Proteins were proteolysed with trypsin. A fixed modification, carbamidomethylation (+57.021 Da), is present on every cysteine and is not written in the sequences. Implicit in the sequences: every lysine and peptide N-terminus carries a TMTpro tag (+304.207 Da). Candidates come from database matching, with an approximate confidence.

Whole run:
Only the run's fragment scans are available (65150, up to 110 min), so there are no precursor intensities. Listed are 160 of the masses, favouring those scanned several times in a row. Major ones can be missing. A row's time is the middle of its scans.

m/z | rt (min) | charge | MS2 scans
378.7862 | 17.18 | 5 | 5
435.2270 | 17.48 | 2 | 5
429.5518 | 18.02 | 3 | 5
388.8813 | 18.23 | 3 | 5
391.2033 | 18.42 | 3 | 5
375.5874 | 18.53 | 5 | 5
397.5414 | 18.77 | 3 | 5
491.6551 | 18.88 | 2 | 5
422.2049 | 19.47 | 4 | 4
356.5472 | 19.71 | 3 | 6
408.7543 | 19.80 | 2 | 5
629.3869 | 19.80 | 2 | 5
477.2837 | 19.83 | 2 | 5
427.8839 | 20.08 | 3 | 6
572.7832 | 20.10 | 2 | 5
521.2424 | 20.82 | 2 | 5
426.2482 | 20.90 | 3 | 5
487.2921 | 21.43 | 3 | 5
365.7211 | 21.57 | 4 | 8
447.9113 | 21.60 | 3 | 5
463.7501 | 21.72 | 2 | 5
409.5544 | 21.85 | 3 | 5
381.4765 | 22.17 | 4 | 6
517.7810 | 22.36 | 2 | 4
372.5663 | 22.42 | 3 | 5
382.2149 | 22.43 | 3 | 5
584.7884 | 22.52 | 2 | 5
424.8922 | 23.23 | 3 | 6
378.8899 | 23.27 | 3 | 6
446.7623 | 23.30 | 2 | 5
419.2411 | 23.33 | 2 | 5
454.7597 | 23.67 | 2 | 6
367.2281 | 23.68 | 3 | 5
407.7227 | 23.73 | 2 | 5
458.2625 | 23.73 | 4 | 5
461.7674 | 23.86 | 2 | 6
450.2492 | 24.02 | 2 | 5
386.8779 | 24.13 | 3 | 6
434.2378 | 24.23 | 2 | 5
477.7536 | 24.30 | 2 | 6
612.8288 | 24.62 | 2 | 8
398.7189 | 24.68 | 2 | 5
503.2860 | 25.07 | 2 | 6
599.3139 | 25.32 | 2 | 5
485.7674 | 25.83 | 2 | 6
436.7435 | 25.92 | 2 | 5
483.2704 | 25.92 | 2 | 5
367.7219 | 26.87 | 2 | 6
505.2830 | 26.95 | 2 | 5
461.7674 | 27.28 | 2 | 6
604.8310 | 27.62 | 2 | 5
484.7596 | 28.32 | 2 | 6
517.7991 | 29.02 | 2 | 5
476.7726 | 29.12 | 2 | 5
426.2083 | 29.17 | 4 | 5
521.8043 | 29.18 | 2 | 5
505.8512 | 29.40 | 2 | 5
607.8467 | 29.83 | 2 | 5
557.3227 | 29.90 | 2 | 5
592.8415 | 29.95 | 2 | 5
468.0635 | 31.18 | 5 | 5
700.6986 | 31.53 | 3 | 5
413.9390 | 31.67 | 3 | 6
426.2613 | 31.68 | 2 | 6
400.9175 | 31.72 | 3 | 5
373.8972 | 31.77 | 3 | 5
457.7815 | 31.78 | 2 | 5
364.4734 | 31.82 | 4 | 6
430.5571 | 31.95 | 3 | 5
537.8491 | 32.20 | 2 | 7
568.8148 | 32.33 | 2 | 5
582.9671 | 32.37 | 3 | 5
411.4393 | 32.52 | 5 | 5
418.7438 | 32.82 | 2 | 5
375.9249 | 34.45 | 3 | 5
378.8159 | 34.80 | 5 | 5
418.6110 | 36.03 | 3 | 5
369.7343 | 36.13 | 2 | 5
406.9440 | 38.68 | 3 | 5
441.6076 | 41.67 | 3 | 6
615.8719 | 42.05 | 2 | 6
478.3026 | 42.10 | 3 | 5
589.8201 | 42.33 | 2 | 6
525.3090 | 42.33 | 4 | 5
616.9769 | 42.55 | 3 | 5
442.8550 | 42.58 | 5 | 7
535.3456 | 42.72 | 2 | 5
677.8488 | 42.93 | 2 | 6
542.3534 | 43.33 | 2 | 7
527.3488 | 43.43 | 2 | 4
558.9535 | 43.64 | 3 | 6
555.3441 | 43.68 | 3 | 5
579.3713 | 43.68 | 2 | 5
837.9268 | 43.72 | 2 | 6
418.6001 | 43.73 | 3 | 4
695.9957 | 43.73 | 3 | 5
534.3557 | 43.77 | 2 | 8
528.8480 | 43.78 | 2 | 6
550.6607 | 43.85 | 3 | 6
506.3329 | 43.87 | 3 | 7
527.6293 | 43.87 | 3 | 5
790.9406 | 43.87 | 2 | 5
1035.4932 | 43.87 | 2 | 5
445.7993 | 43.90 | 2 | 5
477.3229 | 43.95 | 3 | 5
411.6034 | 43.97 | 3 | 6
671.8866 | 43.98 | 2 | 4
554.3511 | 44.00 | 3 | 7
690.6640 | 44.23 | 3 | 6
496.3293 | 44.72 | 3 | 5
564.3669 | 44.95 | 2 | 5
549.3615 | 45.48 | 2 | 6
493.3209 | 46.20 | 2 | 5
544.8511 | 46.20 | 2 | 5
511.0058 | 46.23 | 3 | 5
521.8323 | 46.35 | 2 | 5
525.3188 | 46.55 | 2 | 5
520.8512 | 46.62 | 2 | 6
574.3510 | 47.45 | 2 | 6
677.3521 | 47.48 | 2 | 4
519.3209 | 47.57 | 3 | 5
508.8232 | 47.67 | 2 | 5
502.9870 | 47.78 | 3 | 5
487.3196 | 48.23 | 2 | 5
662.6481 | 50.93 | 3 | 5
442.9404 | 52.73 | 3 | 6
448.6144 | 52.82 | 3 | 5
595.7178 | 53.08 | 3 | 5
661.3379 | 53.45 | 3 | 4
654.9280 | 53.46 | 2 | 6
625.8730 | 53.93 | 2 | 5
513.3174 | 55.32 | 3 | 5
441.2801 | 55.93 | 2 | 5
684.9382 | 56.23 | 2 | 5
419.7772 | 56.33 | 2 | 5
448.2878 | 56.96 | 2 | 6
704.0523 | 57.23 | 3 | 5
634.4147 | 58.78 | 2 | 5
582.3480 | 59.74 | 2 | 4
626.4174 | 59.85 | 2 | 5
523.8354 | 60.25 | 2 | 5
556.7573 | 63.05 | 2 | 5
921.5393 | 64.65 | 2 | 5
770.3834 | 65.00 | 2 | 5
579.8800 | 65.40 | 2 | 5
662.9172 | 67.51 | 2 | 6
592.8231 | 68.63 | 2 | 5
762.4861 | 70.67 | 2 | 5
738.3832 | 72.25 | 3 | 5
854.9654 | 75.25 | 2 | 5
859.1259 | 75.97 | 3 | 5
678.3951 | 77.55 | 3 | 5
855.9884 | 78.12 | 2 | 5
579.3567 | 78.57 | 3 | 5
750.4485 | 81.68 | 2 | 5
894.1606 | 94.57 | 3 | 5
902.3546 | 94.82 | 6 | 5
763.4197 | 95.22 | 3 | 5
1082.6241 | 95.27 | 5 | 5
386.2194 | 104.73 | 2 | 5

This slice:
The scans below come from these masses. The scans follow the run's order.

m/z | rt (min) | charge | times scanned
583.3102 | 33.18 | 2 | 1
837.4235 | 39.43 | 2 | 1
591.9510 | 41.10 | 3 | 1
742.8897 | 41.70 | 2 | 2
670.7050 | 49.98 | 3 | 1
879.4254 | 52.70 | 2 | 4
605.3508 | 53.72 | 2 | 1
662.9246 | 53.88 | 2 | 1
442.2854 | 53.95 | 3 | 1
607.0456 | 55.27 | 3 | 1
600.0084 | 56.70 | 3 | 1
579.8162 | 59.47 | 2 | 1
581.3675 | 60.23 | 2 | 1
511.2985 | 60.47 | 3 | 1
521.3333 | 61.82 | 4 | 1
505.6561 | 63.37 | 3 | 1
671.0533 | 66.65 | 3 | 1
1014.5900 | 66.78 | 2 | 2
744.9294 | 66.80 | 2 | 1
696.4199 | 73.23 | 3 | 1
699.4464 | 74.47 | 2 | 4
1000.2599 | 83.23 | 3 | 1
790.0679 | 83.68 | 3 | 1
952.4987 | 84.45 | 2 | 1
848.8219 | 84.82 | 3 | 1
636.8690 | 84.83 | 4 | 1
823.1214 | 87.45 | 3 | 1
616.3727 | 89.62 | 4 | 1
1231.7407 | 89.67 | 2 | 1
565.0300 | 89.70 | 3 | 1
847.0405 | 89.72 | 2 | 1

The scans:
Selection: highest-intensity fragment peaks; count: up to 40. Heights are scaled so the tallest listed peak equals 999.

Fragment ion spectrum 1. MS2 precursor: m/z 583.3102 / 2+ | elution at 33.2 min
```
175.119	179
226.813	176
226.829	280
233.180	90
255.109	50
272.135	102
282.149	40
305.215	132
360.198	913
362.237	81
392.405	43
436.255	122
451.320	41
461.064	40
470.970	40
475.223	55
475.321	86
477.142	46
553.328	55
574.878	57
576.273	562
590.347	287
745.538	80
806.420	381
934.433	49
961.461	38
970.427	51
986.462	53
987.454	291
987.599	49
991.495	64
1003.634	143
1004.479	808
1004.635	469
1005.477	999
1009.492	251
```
Ions assigned:
ion	m/z
y1+ +R	175.119
y3+ +AN	360.198
y4+ +D	475.223
y5+ +T	576.273
b1+ +G	362.237
b2+ +L	475.321
b3+ +D	590.347
b5+ +TD	806.420
b7+ +AN	991.495
y2-NH3+	272.135
tag ion	305.215
Peptide: GLDTDANR
ID confidence: 0.99

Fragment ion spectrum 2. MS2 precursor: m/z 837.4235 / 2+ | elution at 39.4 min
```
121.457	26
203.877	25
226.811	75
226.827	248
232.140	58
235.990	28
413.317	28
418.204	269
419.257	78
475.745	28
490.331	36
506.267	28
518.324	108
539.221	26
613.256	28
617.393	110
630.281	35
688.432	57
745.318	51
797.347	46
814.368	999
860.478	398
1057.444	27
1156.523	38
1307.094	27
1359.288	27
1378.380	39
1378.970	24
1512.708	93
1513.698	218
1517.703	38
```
Ions assigned:
ion	m/z
y2+ +GR	232.140
y4+ +GQ(+0.98)	418.204
y6+ +PD	630.281
y8+ +PS	814.368
y11+ +AGD	1057.444
y12+ +V	1156.523
b1+ +N	419.257
b2+ +V	518.324
b3+ +V	617.393
b4+ +A	688.432
b6+ +GD	860.478
y6-NH3+	613.256
y8-NH3+	797.347
a2+	490.331
Peptide: NVVAGDPSPDGQ(+0.98)GR
ID confidence: 0.98

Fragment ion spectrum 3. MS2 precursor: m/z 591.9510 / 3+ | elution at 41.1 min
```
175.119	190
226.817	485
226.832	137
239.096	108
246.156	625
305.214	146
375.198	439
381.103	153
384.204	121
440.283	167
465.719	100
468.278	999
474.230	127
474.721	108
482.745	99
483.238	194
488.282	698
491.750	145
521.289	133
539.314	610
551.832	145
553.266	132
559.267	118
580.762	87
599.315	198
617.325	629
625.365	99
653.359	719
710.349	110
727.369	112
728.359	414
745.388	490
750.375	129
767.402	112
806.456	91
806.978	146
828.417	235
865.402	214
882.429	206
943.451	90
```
Ions assigned:
ion	m/z
y1+ +R	175.119
y2+ +A	246.156
y3+ +E	375.198
y4+ +L	488.282
y5+ +E	617.325
y6+ +Q	745.388
b1+ +Y	468.278
b2+ +A	539.314
b3+ +N	653.359
b4+ +N	767.402
b5+ +D	882.429
y5-H2O+	599.315
y6-H2O+	727.369
y6-NH3+	728.359
y7-CH4SO+	828.417
y8-CH4SO+	943.451
b4-NH3+	750.375
b5-NH3+	865.402
a1+	440.283
a3+	625.365
tag ion	305.214
Peptide: YANNDM(+15.99)QELEAR
ID confidence: 0.99

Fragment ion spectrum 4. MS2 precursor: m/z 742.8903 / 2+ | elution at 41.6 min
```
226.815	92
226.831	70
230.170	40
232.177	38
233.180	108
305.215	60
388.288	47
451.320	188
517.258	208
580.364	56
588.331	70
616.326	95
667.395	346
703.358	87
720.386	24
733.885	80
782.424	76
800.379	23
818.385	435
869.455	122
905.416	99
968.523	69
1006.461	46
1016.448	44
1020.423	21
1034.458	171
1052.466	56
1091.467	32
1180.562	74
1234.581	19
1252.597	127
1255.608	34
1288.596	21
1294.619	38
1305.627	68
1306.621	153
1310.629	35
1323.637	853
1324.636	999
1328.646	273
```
Ions assigned:
ion	m/z
y1+ +K	451.320
y2+ +E	580.364
y3+ +S	667.395
y4+ +D	782.424
y5+ +S	869.455
y6+ +V	968.523
b2+ +N(-17.03)D	517.258
b3+ +V	616.326
b4+ +S	703.358
b5+ +D	818.385
b6+ +S	905.416
b7+ +E	1034.458
b5-H2O+	800.379
b7-H2O+	1016.448
a3+	588.331
a7+	1006.461
precursor-H2O++	733.885
tag ion	305.215
Peptide: N(-17.03)DVSDSEK
ID confidence: 0.75

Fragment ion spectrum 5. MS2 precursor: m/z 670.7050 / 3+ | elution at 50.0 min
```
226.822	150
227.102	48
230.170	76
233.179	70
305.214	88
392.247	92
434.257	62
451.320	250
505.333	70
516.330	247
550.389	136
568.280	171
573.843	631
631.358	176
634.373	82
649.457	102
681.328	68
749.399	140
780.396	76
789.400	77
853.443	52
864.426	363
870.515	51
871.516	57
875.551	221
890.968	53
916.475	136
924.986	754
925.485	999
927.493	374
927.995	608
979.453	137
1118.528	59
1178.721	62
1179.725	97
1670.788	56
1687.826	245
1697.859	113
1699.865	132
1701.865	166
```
Ions assigned:
ion	m/z
y1+ +K	451.320
y2+ +V	550.389
y3+ +V	649.457
y5+ +PE	875.551
y6++ +R	516.330
y7++ +D	573.843
y8++ +D	631.358
b1+ +S	392.247
b2+ +I	505.333
b3+ +E	634.373
b4+ +D	749.399
b5+ +D	864.426
b6+ +D	979.453
b7++ +R	568.280
b9++ +PE	681.328
b11++ +VV	780.396
b7-NH3+	1118.528
internal-PE	227.102
tag ion	305.214
Peptide: SIEDDDRPEVVK
ID confidence: 0.99

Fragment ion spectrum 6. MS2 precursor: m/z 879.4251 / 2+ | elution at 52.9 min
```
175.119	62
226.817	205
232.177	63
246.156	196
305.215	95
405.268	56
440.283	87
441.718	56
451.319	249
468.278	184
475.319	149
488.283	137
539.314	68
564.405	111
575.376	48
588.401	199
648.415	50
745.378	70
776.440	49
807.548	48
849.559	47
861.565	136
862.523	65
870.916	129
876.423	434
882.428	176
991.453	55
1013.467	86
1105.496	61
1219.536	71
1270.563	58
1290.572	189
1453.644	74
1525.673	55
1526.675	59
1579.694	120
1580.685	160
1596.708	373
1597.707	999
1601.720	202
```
Compared with scan 3, the neutral mass is about 16.00 Da lighter. Shared peaks include that scan's b1+, b2+, b5+, y1+, y2+, y4+ and y6+.
Ions assigned:
ion	m/z
y1+ +R	175.119
y2+ +A	246.156
y4+ +LE	488.283
y6+ +QE	745.378
y7+ +M	876.423
y8+ +D	991.453
y9+ +N	1105.496
y10+ +N	1219.536
y11+ +A	1290.572
b1+ +Y	468.278
b2+ +A	539.314
b5+ +NND	882.428
b6+ +M	1013.467
b8+ +QE	1270.563
a1+	440.283
precursor-NH3++	870.916
tag ion	305.215
Peptide: YANNDMQELEAR
ID confidence: 0.99

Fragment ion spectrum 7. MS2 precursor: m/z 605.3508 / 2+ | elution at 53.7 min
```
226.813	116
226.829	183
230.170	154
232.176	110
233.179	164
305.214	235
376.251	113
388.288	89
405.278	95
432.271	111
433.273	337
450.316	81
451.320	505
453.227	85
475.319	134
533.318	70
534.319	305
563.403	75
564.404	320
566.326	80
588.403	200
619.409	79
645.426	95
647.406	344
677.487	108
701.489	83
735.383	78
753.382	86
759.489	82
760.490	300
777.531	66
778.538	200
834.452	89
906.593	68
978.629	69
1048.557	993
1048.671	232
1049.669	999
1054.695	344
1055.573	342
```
Ions assigned:
ion	m/z
y6+	735.383
y7+ +V	834.452
b1+ +A	376.251
b2+ +V	475.319
b3+ +L	588.403
b4+ +L	701.489
tag ion	305.214
Peptide: AVLLSCSR
ID confidence: 0.90

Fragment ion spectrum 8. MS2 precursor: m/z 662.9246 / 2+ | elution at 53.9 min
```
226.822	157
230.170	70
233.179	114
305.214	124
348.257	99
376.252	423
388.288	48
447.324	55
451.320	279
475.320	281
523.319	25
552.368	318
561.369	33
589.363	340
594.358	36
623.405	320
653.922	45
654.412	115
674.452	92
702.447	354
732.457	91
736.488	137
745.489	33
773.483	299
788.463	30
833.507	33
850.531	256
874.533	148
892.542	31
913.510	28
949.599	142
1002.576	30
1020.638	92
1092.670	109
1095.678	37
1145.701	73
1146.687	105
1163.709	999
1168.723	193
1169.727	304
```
Ions assigned:
ion	m/z
y1+ +K	451.320
y2+ +T	552.368
y3+ +A	623.405
y4+ +L	736.488
y5+ +N	850.531
y6+ +V	949.599
b1+ +A	376.252
b2+ +V	475.320
b3+ +N	589.363
b4+ +L	702.447
b5+ +A	773.483
b6+ +T	874.533
y5-NH3+	833.507
a1+	348.257
a2+	447.324
a3+	561.369
a4+	674.452
a5+	745.489
precursor-H2O++	653.922
precursor-NH3++	654.412
tag ion	305.214
Peptide: AVNLATK
ID confidence: 0.99

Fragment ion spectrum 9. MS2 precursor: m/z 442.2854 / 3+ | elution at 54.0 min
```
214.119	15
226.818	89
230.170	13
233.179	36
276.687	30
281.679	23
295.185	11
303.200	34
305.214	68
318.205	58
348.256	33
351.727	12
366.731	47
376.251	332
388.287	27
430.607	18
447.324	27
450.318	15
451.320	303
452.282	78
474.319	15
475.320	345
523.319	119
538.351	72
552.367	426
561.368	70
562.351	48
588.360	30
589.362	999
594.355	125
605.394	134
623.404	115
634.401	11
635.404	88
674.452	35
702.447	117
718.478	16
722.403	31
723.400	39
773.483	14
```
The same neutral mass as scan 8, at another charge and at about the same time. The peaks in common include scan 8's b1+, b2+, b3+, b4+, b5+, y1+, y2+ and y3+.
Ions assigned:
ion	m/z
y1+ +K	451.320
y2+ +T	552.367
y2++	276.687
y3+ +A	623.404
b1+ +A	376.251
b2+ +V	475.320
b3+ +N	589.362
b4+ +L	702.447
b5+ +A	773.483
y3-H2O+	605.394
y3-H2O++	303.200
y4-H2O+	718.478
a1+	348.256
a2+	447.324
a3+	561.368
a4+	674.452
internal-VN	214.119
tag ion	305.214
Peptide: AVNLATK
ID confidence: 0.99

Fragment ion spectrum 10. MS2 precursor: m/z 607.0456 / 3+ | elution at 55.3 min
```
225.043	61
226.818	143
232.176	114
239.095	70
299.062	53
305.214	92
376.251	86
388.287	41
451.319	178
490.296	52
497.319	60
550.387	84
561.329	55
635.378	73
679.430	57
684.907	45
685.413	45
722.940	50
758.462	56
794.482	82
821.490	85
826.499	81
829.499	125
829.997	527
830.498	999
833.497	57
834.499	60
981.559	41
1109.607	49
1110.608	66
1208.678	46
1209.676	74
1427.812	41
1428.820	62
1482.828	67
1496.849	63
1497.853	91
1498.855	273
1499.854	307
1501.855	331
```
Ions assigned:
ion	m/z
y1+ +K	451.319
y2+ +V	550.387
y3+ +E	679.430
y4+ +F	826.499
b1+ +A	376.251
b2+ +N	490.296
b3+ +A	561.329
b4++ +K	497.319
b6++ +FE	635.378
b7++ +V	684.907
tag ion	305.214
b7++ M+1	685.413
Peptide: ANAKFEVK
ID confidence: 0.99

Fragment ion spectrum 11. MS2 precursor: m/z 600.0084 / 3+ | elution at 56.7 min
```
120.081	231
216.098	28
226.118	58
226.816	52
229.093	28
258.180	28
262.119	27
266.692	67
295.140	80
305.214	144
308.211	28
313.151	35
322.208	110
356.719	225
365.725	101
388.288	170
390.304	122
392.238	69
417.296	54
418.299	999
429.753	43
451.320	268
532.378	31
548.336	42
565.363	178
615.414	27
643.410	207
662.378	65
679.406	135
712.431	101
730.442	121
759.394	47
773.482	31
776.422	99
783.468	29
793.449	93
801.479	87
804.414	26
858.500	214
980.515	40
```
Ions assigned:
ion	m/z
y1+ +K	451.320
y2+ +N	565.363
y3+ +N	679.406
y4+ +N	793.449
b1+ +L	418.299
b3+ +PQ	643.410
b4+ +S	730.442
b5+ +A	801.479
b6+ +G	858.500
y2-NH3+	548.336
y3-NH3+	662.378
y4-NH3+	776.422
y6-NH3+	980.515
b4-H2O+	712.431
b5-H2O+	783.468
a1+	390.304
a3+	615.414
a5+	773.482
internal-QS	216.098
internal-PQ	226.118
internal-NN	229.093
internal-FN	262.119
internal-PQS-H2O	295.140
internal-PQS	313.151
imm(F)	120.081
tag ion	305.214
Peptide: LPQSAGFNNNK
ID confidence: 0.99

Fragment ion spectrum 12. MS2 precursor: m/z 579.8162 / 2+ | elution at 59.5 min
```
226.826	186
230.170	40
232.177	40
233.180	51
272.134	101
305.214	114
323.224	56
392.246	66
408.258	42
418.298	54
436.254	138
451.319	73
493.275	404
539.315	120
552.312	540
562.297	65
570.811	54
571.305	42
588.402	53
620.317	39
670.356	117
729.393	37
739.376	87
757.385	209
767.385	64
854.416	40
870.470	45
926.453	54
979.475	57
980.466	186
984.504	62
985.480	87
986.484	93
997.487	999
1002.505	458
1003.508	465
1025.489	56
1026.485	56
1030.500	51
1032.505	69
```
Ions assigned:
ion	m/z
y5+	620.317
y6+ +F	767.385
b1+ +S	392.246
b2+ +F	539.315
b3+ +M	670.356
b4+ +S	757.385
b5+ +L	870.470
b6+ +N	984.504
y2-NH3+	272.134
b4-H2O+	739.376
a4+	729.393
precursor-H2O++	570.811
precursor-NH3++	571.305
tag ion	305.214
Peptide: SFMSLNR
ID confidence: 0.99

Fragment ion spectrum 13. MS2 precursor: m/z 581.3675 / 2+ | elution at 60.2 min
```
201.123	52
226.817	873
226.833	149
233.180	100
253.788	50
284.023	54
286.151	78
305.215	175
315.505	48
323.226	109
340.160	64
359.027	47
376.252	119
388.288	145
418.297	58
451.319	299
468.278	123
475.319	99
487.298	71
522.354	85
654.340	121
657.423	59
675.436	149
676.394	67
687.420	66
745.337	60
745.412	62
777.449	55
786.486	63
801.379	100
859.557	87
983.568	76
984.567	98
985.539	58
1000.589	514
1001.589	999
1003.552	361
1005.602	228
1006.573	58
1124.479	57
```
Ions assigned:
ion	m/z
y4+	487.298
y6+ +LS	687.420
y7+ +V	786.486
b1+ +A	376.252
b2+ +V	475.319
b4+ +LS	675.436
b6+ +LA	859.557
y2-NH3+	286.151
b4-H2O+	657.423
tag ion	305.215
Peptide: AVLSLAQR
ID confidence: 0.90

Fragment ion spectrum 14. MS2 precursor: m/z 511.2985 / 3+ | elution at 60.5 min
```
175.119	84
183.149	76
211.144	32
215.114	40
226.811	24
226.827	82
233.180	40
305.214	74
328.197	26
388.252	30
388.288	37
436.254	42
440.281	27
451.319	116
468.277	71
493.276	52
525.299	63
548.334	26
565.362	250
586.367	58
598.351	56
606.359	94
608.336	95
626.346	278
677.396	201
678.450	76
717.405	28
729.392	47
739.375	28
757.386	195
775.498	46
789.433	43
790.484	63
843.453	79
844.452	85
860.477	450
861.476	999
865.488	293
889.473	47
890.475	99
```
Ions assigned:
ion	m/z
y1+ +K	451.319
y2+ +N	565.362
y3+ +L	678.450
y4+ +P	775.498
y4++	388.252
b1+ +Y	468.277
b2+ +G	525.299
b3+ +T	626.346
b4+ +M	757.386
y2-NH3+	548.334
b3-H2O+	608.336
b4-H2O+	739.375
a1+	440.281
a3+	598.351
a4+	729.392
tag ion	305.214
Peptide: YGTMPLNK
ID confidence: 0.99
Apparently also in the isolation window: MGLALGR/2 at m/z 511.31, with y1+ 175.119, b2+ 493.276, y6+ 586.367, b3+ 606.359, b4+ 677.396, b5+ 790.484

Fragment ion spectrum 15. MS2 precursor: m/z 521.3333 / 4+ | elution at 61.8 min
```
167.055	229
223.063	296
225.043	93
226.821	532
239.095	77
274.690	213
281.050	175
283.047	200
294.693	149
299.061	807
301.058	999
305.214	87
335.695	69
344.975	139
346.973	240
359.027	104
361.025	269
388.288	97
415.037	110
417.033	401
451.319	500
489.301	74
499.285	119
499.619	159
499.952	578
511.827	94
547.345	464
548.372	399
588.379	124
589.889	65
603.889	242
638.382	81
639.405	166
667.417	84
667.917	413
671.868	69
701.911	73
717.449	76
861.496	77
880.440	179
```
Ions assigned:
ion	m/z
y1+ +K	451.319
y2+ +P	548.372
y2++	274.690
b4++	511.827
b5++ +A	547.345
b6++ +L	603.889
b7++ +A	639.405
b8++ +G	667.917
b9++ +V	717.449
tag ion	305.214
Peptide: KVEGALAGVTPK
ID confidence: 0.99

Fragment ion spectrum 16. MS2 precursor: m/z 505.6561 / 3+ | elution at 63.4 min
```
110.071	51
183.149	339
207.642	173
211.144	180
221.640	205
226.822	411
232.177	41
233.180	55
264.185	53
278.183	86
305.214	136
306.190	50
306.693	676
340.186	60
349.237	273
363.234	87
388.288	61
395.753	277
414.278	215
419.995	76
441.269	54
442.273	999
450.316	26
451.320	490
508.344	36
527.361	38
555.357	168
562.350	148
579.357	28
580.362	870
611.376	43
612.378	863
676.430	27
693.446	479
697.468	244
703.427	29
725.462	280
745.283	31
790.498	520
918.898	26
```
Ions assigned:
ion	m/z
y1+ +K	451.320
y2+ +E	580.362
y3+ +L	693.446
y4+ +P	790.498
y4++	395.753
b1+ +H	442.273
b1++	221.640
b2+ +I	555.357
b2++	278.183
b3+ +G	612.378
b3++	306.693
b4+ +I	725.462
b4++	363.234
y2-H2O+	562.350
a1+	414.278
a2+	527.361
a4+	697.468
internal-IP-CO	183.149
internal-IP	211.144
internal-PLE	340.186
imm(H)	110.071
tag ion	305.214
Peptide: HIGIPLEK
ID confidence: 0.99

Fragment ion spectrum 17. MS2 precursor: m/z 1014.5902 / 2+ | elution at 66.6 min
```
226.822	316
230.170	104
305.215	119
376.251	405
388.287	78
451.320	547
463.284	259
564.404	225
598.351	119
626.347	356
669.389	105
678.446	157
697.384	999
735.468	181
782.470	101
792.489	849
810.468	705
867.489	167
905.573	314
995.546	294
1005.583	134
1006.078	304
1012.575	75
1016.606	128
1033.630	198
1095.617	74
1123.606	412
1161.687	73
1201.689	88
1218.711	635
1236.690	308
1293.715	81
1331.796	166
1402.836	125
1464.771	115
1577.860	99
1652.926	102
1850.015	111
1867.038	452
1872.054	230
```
Ions assigned:
ion	m/z
y1+ +K	451.320
y2+ +L	564.404
y3+ +N	678.446
y4+ +G	735.468
y5+ +G	792.489
y6+ +I	905.573
y7+ +Q	1033.630
y8+ +Q	1161.687
y9+ +G	1218.711
y10+ +I	1331.796
y11+ +A	1402.836
y13+ +SY	1652.926
b1+ +A	376.251
b2+ +S	463.284
b3+ +Y	626.347
b4+ +A	697.384
b5+ +I	810.468
b6+ +G	867.489
b7+ +Q	995.546
b8+ +Q	1123.606
b9+ +I	1236.690
b10+ +G	1293.715
b12+ +GN	1464.771
b13+ +L	1577.860
y7-NH3+	1016.606
y9-NH3+	1201.689
a3+	598.351
a4+	669.389
a5+	782.470
a8+	1095.617
precursor-H2O++	1005.583
precursor-NH3++	1006.078
tag ion	305.215
Peptide: ASYAIGQQIGGNLK
ID confidence: 0.99

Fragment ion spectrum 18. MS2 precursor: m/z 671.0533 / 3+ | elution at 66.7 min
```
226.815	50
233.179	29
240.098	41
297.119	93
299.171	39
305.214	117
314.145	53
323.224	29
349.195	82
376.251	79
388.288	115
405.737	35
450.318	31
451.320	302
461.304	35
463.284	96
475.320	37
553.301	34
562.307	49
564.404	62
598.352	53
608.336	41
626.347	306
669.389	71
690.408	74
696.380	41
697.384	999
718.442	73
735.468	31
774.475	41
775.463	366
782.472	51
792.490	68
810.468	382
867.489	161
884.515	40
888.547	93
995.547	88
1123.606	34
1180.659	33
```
Ions assigned: no ion series assigned
Peptide: unassigned

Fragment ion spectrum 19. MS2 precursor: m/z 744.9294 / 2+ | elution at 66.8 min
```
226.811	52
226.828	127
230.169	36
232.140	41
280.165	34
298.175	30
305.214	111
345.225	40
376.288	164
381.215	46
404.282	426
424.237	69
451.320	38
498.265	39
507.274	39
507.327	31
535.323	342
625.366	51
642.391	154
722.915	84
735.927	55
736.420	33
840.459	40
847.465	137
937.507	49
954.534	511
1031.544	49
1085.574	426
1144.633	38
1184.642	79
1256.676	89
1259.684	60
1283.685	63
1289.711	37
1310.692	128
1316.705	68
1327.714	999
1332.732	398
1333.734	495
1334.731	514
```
Ions assigned:
ion	m/z
y2+ +GR	232.140
y3+ +I	345.225
y6+ +PSL	642.391
y9+ +PNT	954.534
y10+ +M	1085.574
b1+ +V	404.282
b2+ +M	535.323
b5+ +PNT	847.465
b7+ +PS	1031.544
b8+ +L	1144.633
y6-NH3+	625.366
y8-NH3+	840.459
y9-NH3+	937.507
a1+	376.288
a2+	507.327
precursor-H2O++	735.927
precursor-NH3++	736.420
internal-PSL-H2O	280.165
internal-PSL	298.175
tag ion	305.214
Peptide: VMPNTPSLIGR
ID confidence: 0.99

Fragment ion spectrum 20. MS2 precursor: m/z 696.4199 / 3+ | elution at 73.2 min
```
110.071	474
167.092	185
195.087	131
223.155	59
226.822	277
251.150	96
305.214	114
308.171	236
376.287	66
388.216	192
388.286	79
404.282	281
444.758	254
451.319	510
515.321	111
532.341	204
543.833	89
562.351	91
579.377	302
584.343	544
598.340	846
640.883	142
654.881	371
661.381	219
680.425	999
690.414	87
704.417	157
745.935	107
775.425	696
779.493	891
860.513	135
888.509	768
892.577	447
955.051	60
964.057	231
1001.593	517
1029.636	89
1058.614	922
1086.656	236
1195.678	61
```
Ions assigned:
ion	m/z
y1+ +K	451.319
y2+ +Q	579.377
y3+ +T	680.425
y4+ +V	779.493
y5+ +L	892.577
y6+ +H	1029.636
y6++	515.321
y7+ +G	1086.656
y7++	543.833
b1+ +V	404.282
b2+ +Q	532.341
b3+ +E	661.381
b4+ +N	775.425
b5+ +L	888.509
b6+ +I	1001.593
b7+ +G	1058.614
b8+ +H	1195.678
b8++	598.340
b9++ +L	654.881
b10++ +V	704.417
y2-NH3+	562.351
b11-H2O++	745.935
a1+	376.287
a5+	860.513
precursor-H2O+++	690.414
internal-GH-CO	167.092
internal-GH	195.087
internal-HL-CO	223.155
internal-HL	251.150
internal-IGH	308.171
imm(H)	110.071
tag ion	305.214
Peptide: VQENLIGHLVTQK
ID confidence: 0.99

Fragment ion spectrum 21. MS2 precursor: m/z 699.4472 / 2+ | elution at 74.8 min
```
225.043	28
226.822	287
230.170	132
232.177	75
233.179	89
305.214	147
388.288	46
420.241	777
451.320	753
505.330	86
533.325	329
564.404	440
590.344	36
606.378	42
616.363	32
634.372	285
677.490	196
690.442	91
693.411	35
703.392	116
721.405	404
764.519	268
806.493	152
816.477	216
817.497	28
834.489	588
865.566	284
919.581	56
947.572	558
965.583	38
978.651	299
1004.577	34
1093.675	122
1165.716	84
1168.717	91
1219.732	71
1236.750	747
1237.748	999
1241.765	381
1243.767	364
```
Ions assigned:
ion	m/z
y1+ +K	451.320
y2+ +I	564.404
y3+ +L	677.490
y4+ +S	764.519
y5+ +T	865.566
y6+ +I	978.651
b1+ +D	420.241
b2+ +I	533.325
b3+ +T	634.372
b4+ +S	721.405
b5+ +L	834.489
b6+ +I	947.572
b3-H2O+	616.363
b4-H2O+	703.392
b5-H2O+	816.477
a2+	505.330
a3+	606.378
a4+	693.411
a5+	806.493
a6+	919.581
precursor-H2O++	690.442
tag ion	305.214
Peptide: DITSLIK
ID confidence: 0.95

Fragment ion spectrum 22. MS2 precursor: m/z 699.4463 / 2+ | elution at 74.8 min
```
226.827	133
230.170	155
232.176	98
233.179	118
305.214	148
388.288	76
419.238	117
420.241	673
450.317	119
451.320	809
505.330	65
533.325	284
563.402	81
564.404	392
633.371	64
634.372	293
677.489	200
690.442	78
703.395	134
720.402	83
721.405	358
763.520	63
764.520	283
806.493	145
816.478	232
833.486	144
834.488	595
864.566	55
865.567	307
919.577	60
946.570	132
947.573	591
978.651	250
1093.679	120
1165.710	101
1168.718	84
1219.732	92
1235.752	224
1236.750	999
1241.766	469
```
The same precursor as scan 21 and at about the same time. Shared peaks include that scan's b5+, b6+, y1+, y2+, y3+, y4+, y5+ and y6+.
Ions assigned:
ion	m/z
y1+ +K	451.320
y2+ +I	564.404
y3+ +L	677.489
y4+ +S	764.520
y5+ +T	865.567
y6+ +I	978.651
b1+ +D	420.241
b2+ +I	533.325
b3+ +T	634.372
b4+ +S	721.405
b5+ +L	834.488
b6+ +I	947.573
b4-H2O+	703.395
b5-H2O+	816.478
a2+	505.330
a5+	806.493
a6+	919.577
precursor-H2O++	690.442
tag ion	305.214
Peptide: DITSLIK
ID confidence: 0.95

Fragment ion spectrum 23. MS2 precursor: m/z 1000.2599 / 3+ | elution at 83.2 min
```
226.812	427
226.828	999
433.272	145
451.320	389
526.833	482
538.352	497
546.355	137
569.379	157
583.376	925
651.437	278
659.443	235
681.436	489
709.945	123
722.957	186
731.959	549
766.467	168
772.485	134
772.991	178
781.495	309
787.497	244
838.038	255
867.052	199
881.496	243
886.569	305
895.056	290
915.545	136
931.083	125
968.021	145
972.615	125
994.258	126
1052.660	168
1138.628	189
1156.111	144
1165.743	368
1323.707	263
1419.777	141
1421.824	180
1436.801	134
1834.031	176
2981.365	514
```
Ions assigned:
ion	m/z
y1+ +K	451.320
y2+ +S	538.352
y3+ +I	651.437
y4+ +D	766.467
y5+ +D	881.496
y8+ +GSL	1138.628
y11+ +GGA	1323.707
y12+ +L	1436.801
b4+	1052.660
b4++	526.833
b5+ +I	1165.743
b5++	583.376
b7++ +PV	681.436
b8++ +T	731.959
b9++ +V	781.495
b10++ +L	838.038
b12++ +GG	895.056
y12-NH3+	1419.777
b8-H2O++	722.957
b9-H2O++	772.485
precursor-NH3+++	994.258
b9-H2O++ M+1	772.991
Peptide: ESVKIPVTVLGGAGSLDDISK selected as M+1
ID confidence: 0.99

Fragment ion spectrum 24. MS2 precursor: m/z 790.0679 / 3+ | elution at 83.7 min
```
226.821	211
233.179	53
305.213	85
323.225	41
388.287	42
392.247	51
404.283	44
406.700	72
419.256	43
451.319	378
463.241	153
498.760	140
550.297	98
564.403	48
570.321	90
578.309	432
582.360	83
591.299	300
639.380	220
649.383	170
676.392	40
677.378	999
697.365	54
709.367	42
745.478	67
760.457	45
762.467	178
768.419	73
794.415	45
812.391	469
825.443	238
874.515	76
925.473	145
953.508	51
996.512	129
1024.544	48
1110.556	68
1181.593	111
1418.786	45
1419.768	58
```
Ions assigned:
ion	m/z
y1+ +K	451.319
y2+ +M	582.360
y3+ +G	639.380
y4+ +E	768.419
y5+ +G	825.443
y6+ +Q	953.508
y7+ +A	1024.544
b1+ +N	419.256
b2+ +M	550.297
b3+ +F	697.365
b4+ +D	812.391
b5+ +L	925.473
b6+ +A	996.512
b7+ +N	1110.556
b8+ +A	1181.593
tag ion	305.213
Peptide: NMFDLANAYAQGEGMK
ID confidence: 0.99

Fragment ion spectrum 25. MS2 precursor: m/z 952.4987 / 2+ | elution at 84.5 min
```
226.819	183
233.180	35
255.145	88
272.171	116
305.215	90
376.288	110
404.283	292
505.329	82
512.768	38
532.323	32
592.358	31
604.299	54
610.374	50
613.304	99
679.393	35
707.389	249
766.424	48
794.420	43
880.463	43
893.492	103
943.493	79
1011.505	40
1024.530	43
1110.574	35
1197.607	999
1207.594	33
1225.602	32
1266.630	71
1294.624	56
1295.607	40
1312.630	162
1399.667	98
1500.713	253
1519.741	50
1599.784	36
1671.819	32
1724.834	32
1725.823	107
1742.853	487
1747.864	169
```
Ions assigned:
ion	m/z
y2+ +PR	272.171
y4+ +FI	532.323
y5+ +F	679.393
y6+ +S	766.424
y7+ +N	880.463
y8+ +M	1011.505
y9+ +V	1110.574
y10+ +S	1197.607
y11+ +N(+0.98)	1312.630
y12+ +S	1399.667
y13+ +T	1500.713
b1+ +V	404.283
b2+ +T	505.329
b3+ +S	592.358
b4+ +N(+0.98)	707.389
b5+ +S	794.420
b6+ +V	893.492
b7+ +M	1024.530
b9+ +NS	1225.602
b11+ +FF	1519.741
y2-NH3+	255.145
y11-H2O+	1294.624
y11-NH3+	1295.607
b9-H2O+	1207.594
a1+	376.288
precursor-H2O++	943.493
tag ion	305.215
Peptide: VTSN(+0.98)SVMNSFFIPR
ID confidence: 0.99

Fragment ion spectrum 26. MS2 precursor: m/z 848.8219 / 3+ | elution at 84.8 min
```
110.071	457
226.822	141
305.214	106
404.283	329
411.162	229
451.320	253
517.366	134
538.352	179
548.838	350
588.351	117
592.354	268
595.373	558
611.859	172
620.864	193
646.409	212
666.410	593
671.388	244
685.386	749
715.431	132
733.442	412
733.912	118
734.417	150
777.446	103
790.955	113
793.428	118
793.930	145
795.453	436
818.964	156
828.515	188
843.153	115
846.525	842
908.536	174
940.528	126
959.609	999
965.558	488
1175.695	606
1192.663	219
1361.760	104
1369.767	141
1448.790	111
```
Ions assigned:
ion	m/z
y1+ +K	451.320
y2+ +S	538.352
y3+ +G	595.373
y4+ +A	666.410
y5+ +E	795.453
y6+ +L	908.536
y7+ +G	965.558
y9+ +PL	1175.695
y9++	588.351
y11+ +GE	1361.760
y12+ +S	1448.790
y13++ +H	793.428
b1+ +V	404.283
b2+ +I	517.366
b3+ +E	646.409
b4+ +S	733.442
b5+ +L	846.525
b6+ +I	959.609
b7++ +H	548.838
b8++ +S	592.354
b9++ +G	620.864
b10+ +E	1369.767
b10++	685.386
b11++ +P	733.912
b13++ +LG	818.964
y5-H2O+	777.446
b4-H2O+	715.431
b5-H2O+	828.515
b9-H2O++	611.859
precursor-NH3+++	843.153
internal-HSGE	411.162
imm(H)	110.071
tag ion	305.214
b11++ M+1	734.417
y13++ M+1	793.930
Peptide: VIESLIHSGEPLGLEAGSK
ID confidence: 0.99

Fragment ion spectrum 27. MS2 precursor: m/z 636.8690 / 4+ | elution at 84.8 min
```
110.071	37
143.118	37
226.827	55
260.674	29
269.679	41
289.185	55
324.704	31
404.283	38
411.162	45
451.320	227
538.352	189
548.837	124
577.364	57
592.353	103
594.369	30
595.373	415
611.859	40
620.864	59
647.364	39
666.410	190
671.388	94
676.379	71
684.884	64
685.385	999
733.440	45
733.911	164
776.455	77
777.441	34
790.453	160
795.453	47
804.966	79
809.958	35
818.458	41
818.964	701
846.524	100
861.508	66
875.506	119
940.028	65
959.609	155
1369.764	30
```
Same neutral mass as scan 26, at another charge and at about the same time. Shared peaks include scan 26's b10++, b11++, b13++, y1+, y2+, y3+, y4+ and y5+.
Ions assigned:
ion	m/z
y1+ +K	451.320
y2+ +S	538.352
y2++	269.679
y3+ +G	595.373
y4+ +A	666.410
y5+ +E	795.453
b1+ +V	404.283
b4+ +IES	733.440
b5+ +L	846.524
b6+ +I	959.609
b7++ +H	548.837
b8++ +S	592.353
b9++ +G	620.864
b10+ +E	1369.764
b10++	685.385
b11++ +P	733.911
b12++ +L	790.453
b13++ +G	818.964
b14++ +L	875.506
b15++ +E	940.028
y2-H2O++	260.674
y3-H2O+	577.364
y3-H2O++	289.185
y4-H2O++	324.704
y5-H2O+	777.441
b9-H2O++	611.859
b10-H2O++	676.379
b13-H2O++	809.958
internal-HSGE	411.162
imm(H)	110.071
Peptide: VIESLIHSGEPLGLEAGSK
ID confidence: 0.99

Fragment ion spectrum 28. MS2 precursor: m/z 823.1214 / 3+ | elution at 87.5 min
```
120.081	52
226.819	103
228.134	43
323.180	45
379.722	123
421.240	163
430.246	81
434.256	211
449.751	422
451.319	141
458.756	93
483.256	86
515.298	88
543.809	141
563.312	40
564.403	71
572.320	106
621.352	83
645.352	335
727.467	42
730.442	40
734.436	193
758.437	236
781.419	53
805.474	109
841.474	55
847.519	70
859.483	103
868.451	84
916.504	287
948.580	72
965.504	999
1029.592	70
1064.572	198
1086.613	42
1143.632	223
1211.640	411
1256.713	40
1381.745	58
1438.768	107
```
Ions assigned:
ion	m/z
y7+	781.419
y8+ +S	868.451
y9+ +P	965.504
y9++	483.256
y10+ +V	1064.572
y11+ +F	1211.640
y13+ +GI	1381.745
y14+ +G	1438.768
b1+ +E	434.256
b3+ +PN	645.352
b4+ +I	758.437
b5+ +T	859.483
b6+ +G	916.504
b7+ +L	1029.592
b8+ +G	1086.613
b9+ +G	1143.632
b10+ +I	1256.713
b5-H2O+	841.474
a4+	730.442
internal-NI	228.134
imm(F)	120.081
Peptide: EPNITGLGGIFVPSSGIVSYR
ID confidence: 0.99

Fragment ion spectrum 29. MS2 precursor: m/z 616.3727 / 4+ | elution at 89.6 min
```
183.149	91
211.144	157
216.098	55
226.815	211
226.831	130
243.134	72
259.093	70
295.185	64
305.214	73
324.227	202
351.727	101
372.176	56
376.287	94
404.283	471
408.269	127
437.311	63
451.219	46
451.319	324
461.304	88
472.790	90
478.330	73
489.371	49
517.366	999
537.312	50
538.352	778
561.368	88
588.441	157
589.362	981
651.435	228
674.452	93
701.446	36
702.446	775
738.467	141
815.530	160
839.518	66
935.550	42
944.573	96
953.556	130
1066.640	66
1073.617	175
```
Ions assigned:
ion	m/z
y1+ +K	451.319
y2+ +S	538.352
y3+ +L	651.435
y4+ +S	738.467
y5+ +T	839.518
y6+ +N	953.556
y7+ +I	1066.640
b1+ +V	404.283
b2+ +G	461.304
b3+ +Q	589.362
b4+ +I	702.446
b5+ +L	815.530
b6+ +E	944.573
b7+ +E	1073.617
y6-H2O+	935.550
a1+	376.287
a3+	561.368
a4+	674.452
internal-PL-CO	183.149
internal-PL	211.144
internal-NT	216.098
internal-LE	243.134
internal-EE	259.093
internal-PLL	324.227
internal-LEE	372.176
internal-PLLI	437.311
tag ion	305.214
Peptide: VGQILEEPLLINTSLSK
ID confidence: 0.99

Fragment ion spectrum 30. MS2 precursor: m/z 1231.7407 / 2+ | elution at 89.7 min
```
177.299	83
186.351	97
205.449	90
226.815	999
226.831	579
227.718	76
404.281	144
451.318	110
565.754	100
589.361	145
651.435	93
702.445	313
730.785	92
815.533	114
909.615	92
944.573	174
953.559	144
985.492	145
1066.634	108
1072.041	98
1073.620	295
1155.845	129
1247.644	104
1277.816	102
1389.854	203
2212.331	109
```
The same neutral mass as scan 29, in a different charge state and at about the same time. Recurring here: scan 29's b4+, b5+, b6+, b7+, y1+, y3+, y6+ and y7+.
Ions assigned:
ion	m/z
y1+ +K	451.318
y3+ +LS	651.435
y6+ +NTS	953.559
y7+ +I	1066.634
y10+ +PLL	1389.854
b1+ +V	404.281
b3+ +GQ	589.361
b4+ +I	702.445
b5+ +L	815.533
b6+ +E	944.573
b7+ +E	1073.620
Peptide: VGQILEEPLLINTSLSK
ID confidence: 0.99

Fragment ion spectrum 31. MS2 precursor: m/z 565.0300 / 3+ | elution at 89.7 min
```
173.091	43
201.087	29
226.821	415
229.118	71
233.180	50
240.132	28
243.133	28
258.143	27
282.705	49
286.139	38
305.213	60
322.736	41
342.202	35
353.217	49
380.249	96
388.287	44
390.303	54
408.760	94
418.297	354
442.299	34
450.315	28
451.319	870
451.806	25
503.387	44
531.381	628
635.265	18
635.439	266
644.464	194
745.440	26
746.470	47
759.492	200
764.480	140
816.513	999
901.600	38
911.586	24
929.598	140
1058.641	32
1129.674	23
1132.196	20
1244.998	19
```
Ions assigned:
ion	m/z
y1+ +K	451.319
y2++ +L	282.705
y3+ +A	635.439
y4+ +E	764.480
b1+ +L	418.297
b2+ +I	531.381
b3+ +I	644.464
b4+ +D	759.492
b5+ +G	816.513
b6+ +I	929.598
b7+ +E	1058.641
b8+ +A	1129.674
y4-H2O+	746.470
b6-H2O+	911.586
a1+	390.303
a2+	503.387
a6+	901.600
internal-EA-CO	173.091
internal-EA	201.087
internal-ID	229.118
internal-IE	243.133
internal-IDG	286.139
internal-IID	342.202
tag ion	305.213
Peptide: LIIDGIEALK
ID confidence: 0.99

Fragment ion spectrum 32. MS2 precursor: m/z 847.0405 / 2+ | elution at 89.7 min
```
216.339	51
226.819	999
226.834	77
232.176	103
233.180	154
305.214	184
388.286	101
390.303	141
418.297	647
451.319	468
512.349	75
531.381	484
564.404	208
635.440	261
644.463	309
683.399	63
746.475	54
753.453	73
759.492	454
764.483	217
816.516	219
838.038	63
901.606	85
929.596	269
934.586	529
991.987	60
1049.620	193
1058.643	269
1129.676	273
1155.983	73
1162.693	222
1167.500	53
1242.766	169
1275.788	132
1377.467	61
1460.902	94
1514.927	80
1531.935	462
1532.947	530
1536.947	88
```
The same neutral mass as scan 31, at another charge and at about the same time. Recurring here: that scan's b4+, b5+, b6+, b7+, b8+, y1+, y3+ and y4+.
Ions assigned:
ion	m/z
y1+ +K	451.319
y2+ +L	564.404
y3+ +A	635.440
y4+ +E	764.483
y6+ +GI	934.586
y7+ +D	1049.620
y8+ +I	1162.693
y9+ +I	1275.788
b1+ +L	418.297
b2+ +I	531.381
b3+ +I	644.463
b4+ +D	759.492
b5+ +G	816.516
b6+ +I	929.596
b7+ +E	1058.643
b8+ +A	1129.676
b9+ +L	1242.766
y4-H2O+	746.475
a1+	390.303
a6+	901.606
precursor-H2O++	838.038
tag ion	305.214
Peptide: LIIDGIEALK
ID confidence: 0.99

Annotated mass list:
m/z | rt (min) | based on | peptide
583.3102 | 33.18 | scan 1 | GLDTDANR
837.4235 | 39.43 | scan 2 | NVVAGDPSPDGQ(+0.98)GR
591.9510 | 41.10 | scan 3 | YANNDM(+15.99)QELEAR
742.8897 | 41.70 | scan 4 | N(-17.03)DVSDSEK (uncertain)
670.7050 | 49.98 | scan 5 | SIEDDDRPEVVK
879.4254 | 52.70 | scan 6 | YANNDMQELEAR
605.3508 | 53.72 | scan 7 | AVLLSCSR
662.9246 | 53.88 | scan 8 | AVNLATK
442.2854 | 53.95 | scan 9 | AVNLATK
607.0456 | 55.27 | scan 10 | ANAKFEVK
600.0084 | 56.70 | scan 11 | LPQSAGFNNNK
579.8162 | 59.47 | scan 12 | SFMSLNR
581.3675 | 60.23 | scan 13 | AVLSLAQR
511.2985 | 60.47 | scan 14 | YGTMPLNK
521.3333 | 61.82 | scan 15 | KVEGALAGVTPK
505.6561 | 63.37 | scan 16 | HIGIPLEK
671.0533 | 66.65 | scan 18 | unknown
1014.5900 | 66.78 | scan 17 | ASYAIGQQIGGNLK
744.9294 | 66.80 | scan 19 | VMPNTPSLIGR
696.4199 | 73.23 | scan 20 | VQENLIGHLVTQK
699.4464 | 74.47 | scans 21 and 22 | DITSLIK
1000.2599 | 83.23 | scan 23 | ESVKIPVTVLGGAGSLDDISK selected as M+1
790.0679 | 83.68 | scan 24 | NMFDLANAYAQGEGMK
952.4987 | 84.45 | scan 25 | VTSN(+0.98)SVMNSFFIPR
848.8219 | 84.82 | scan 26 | VIESLIHSGEPLGLEAGSK
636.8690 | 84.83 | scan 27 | VIESLIHSGEPLGLEAGSK
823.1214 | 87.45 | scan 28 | EPNITGLGGIFVPSSGIVSYR
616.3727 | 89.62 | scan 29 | VGQILEEPLLINTSLSK
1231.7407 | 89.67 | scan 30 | VGQILEEPLLINTSLSK
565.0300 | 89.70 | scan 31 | LIIDGIEALK
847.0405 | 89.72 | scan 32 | LIIDGIEALK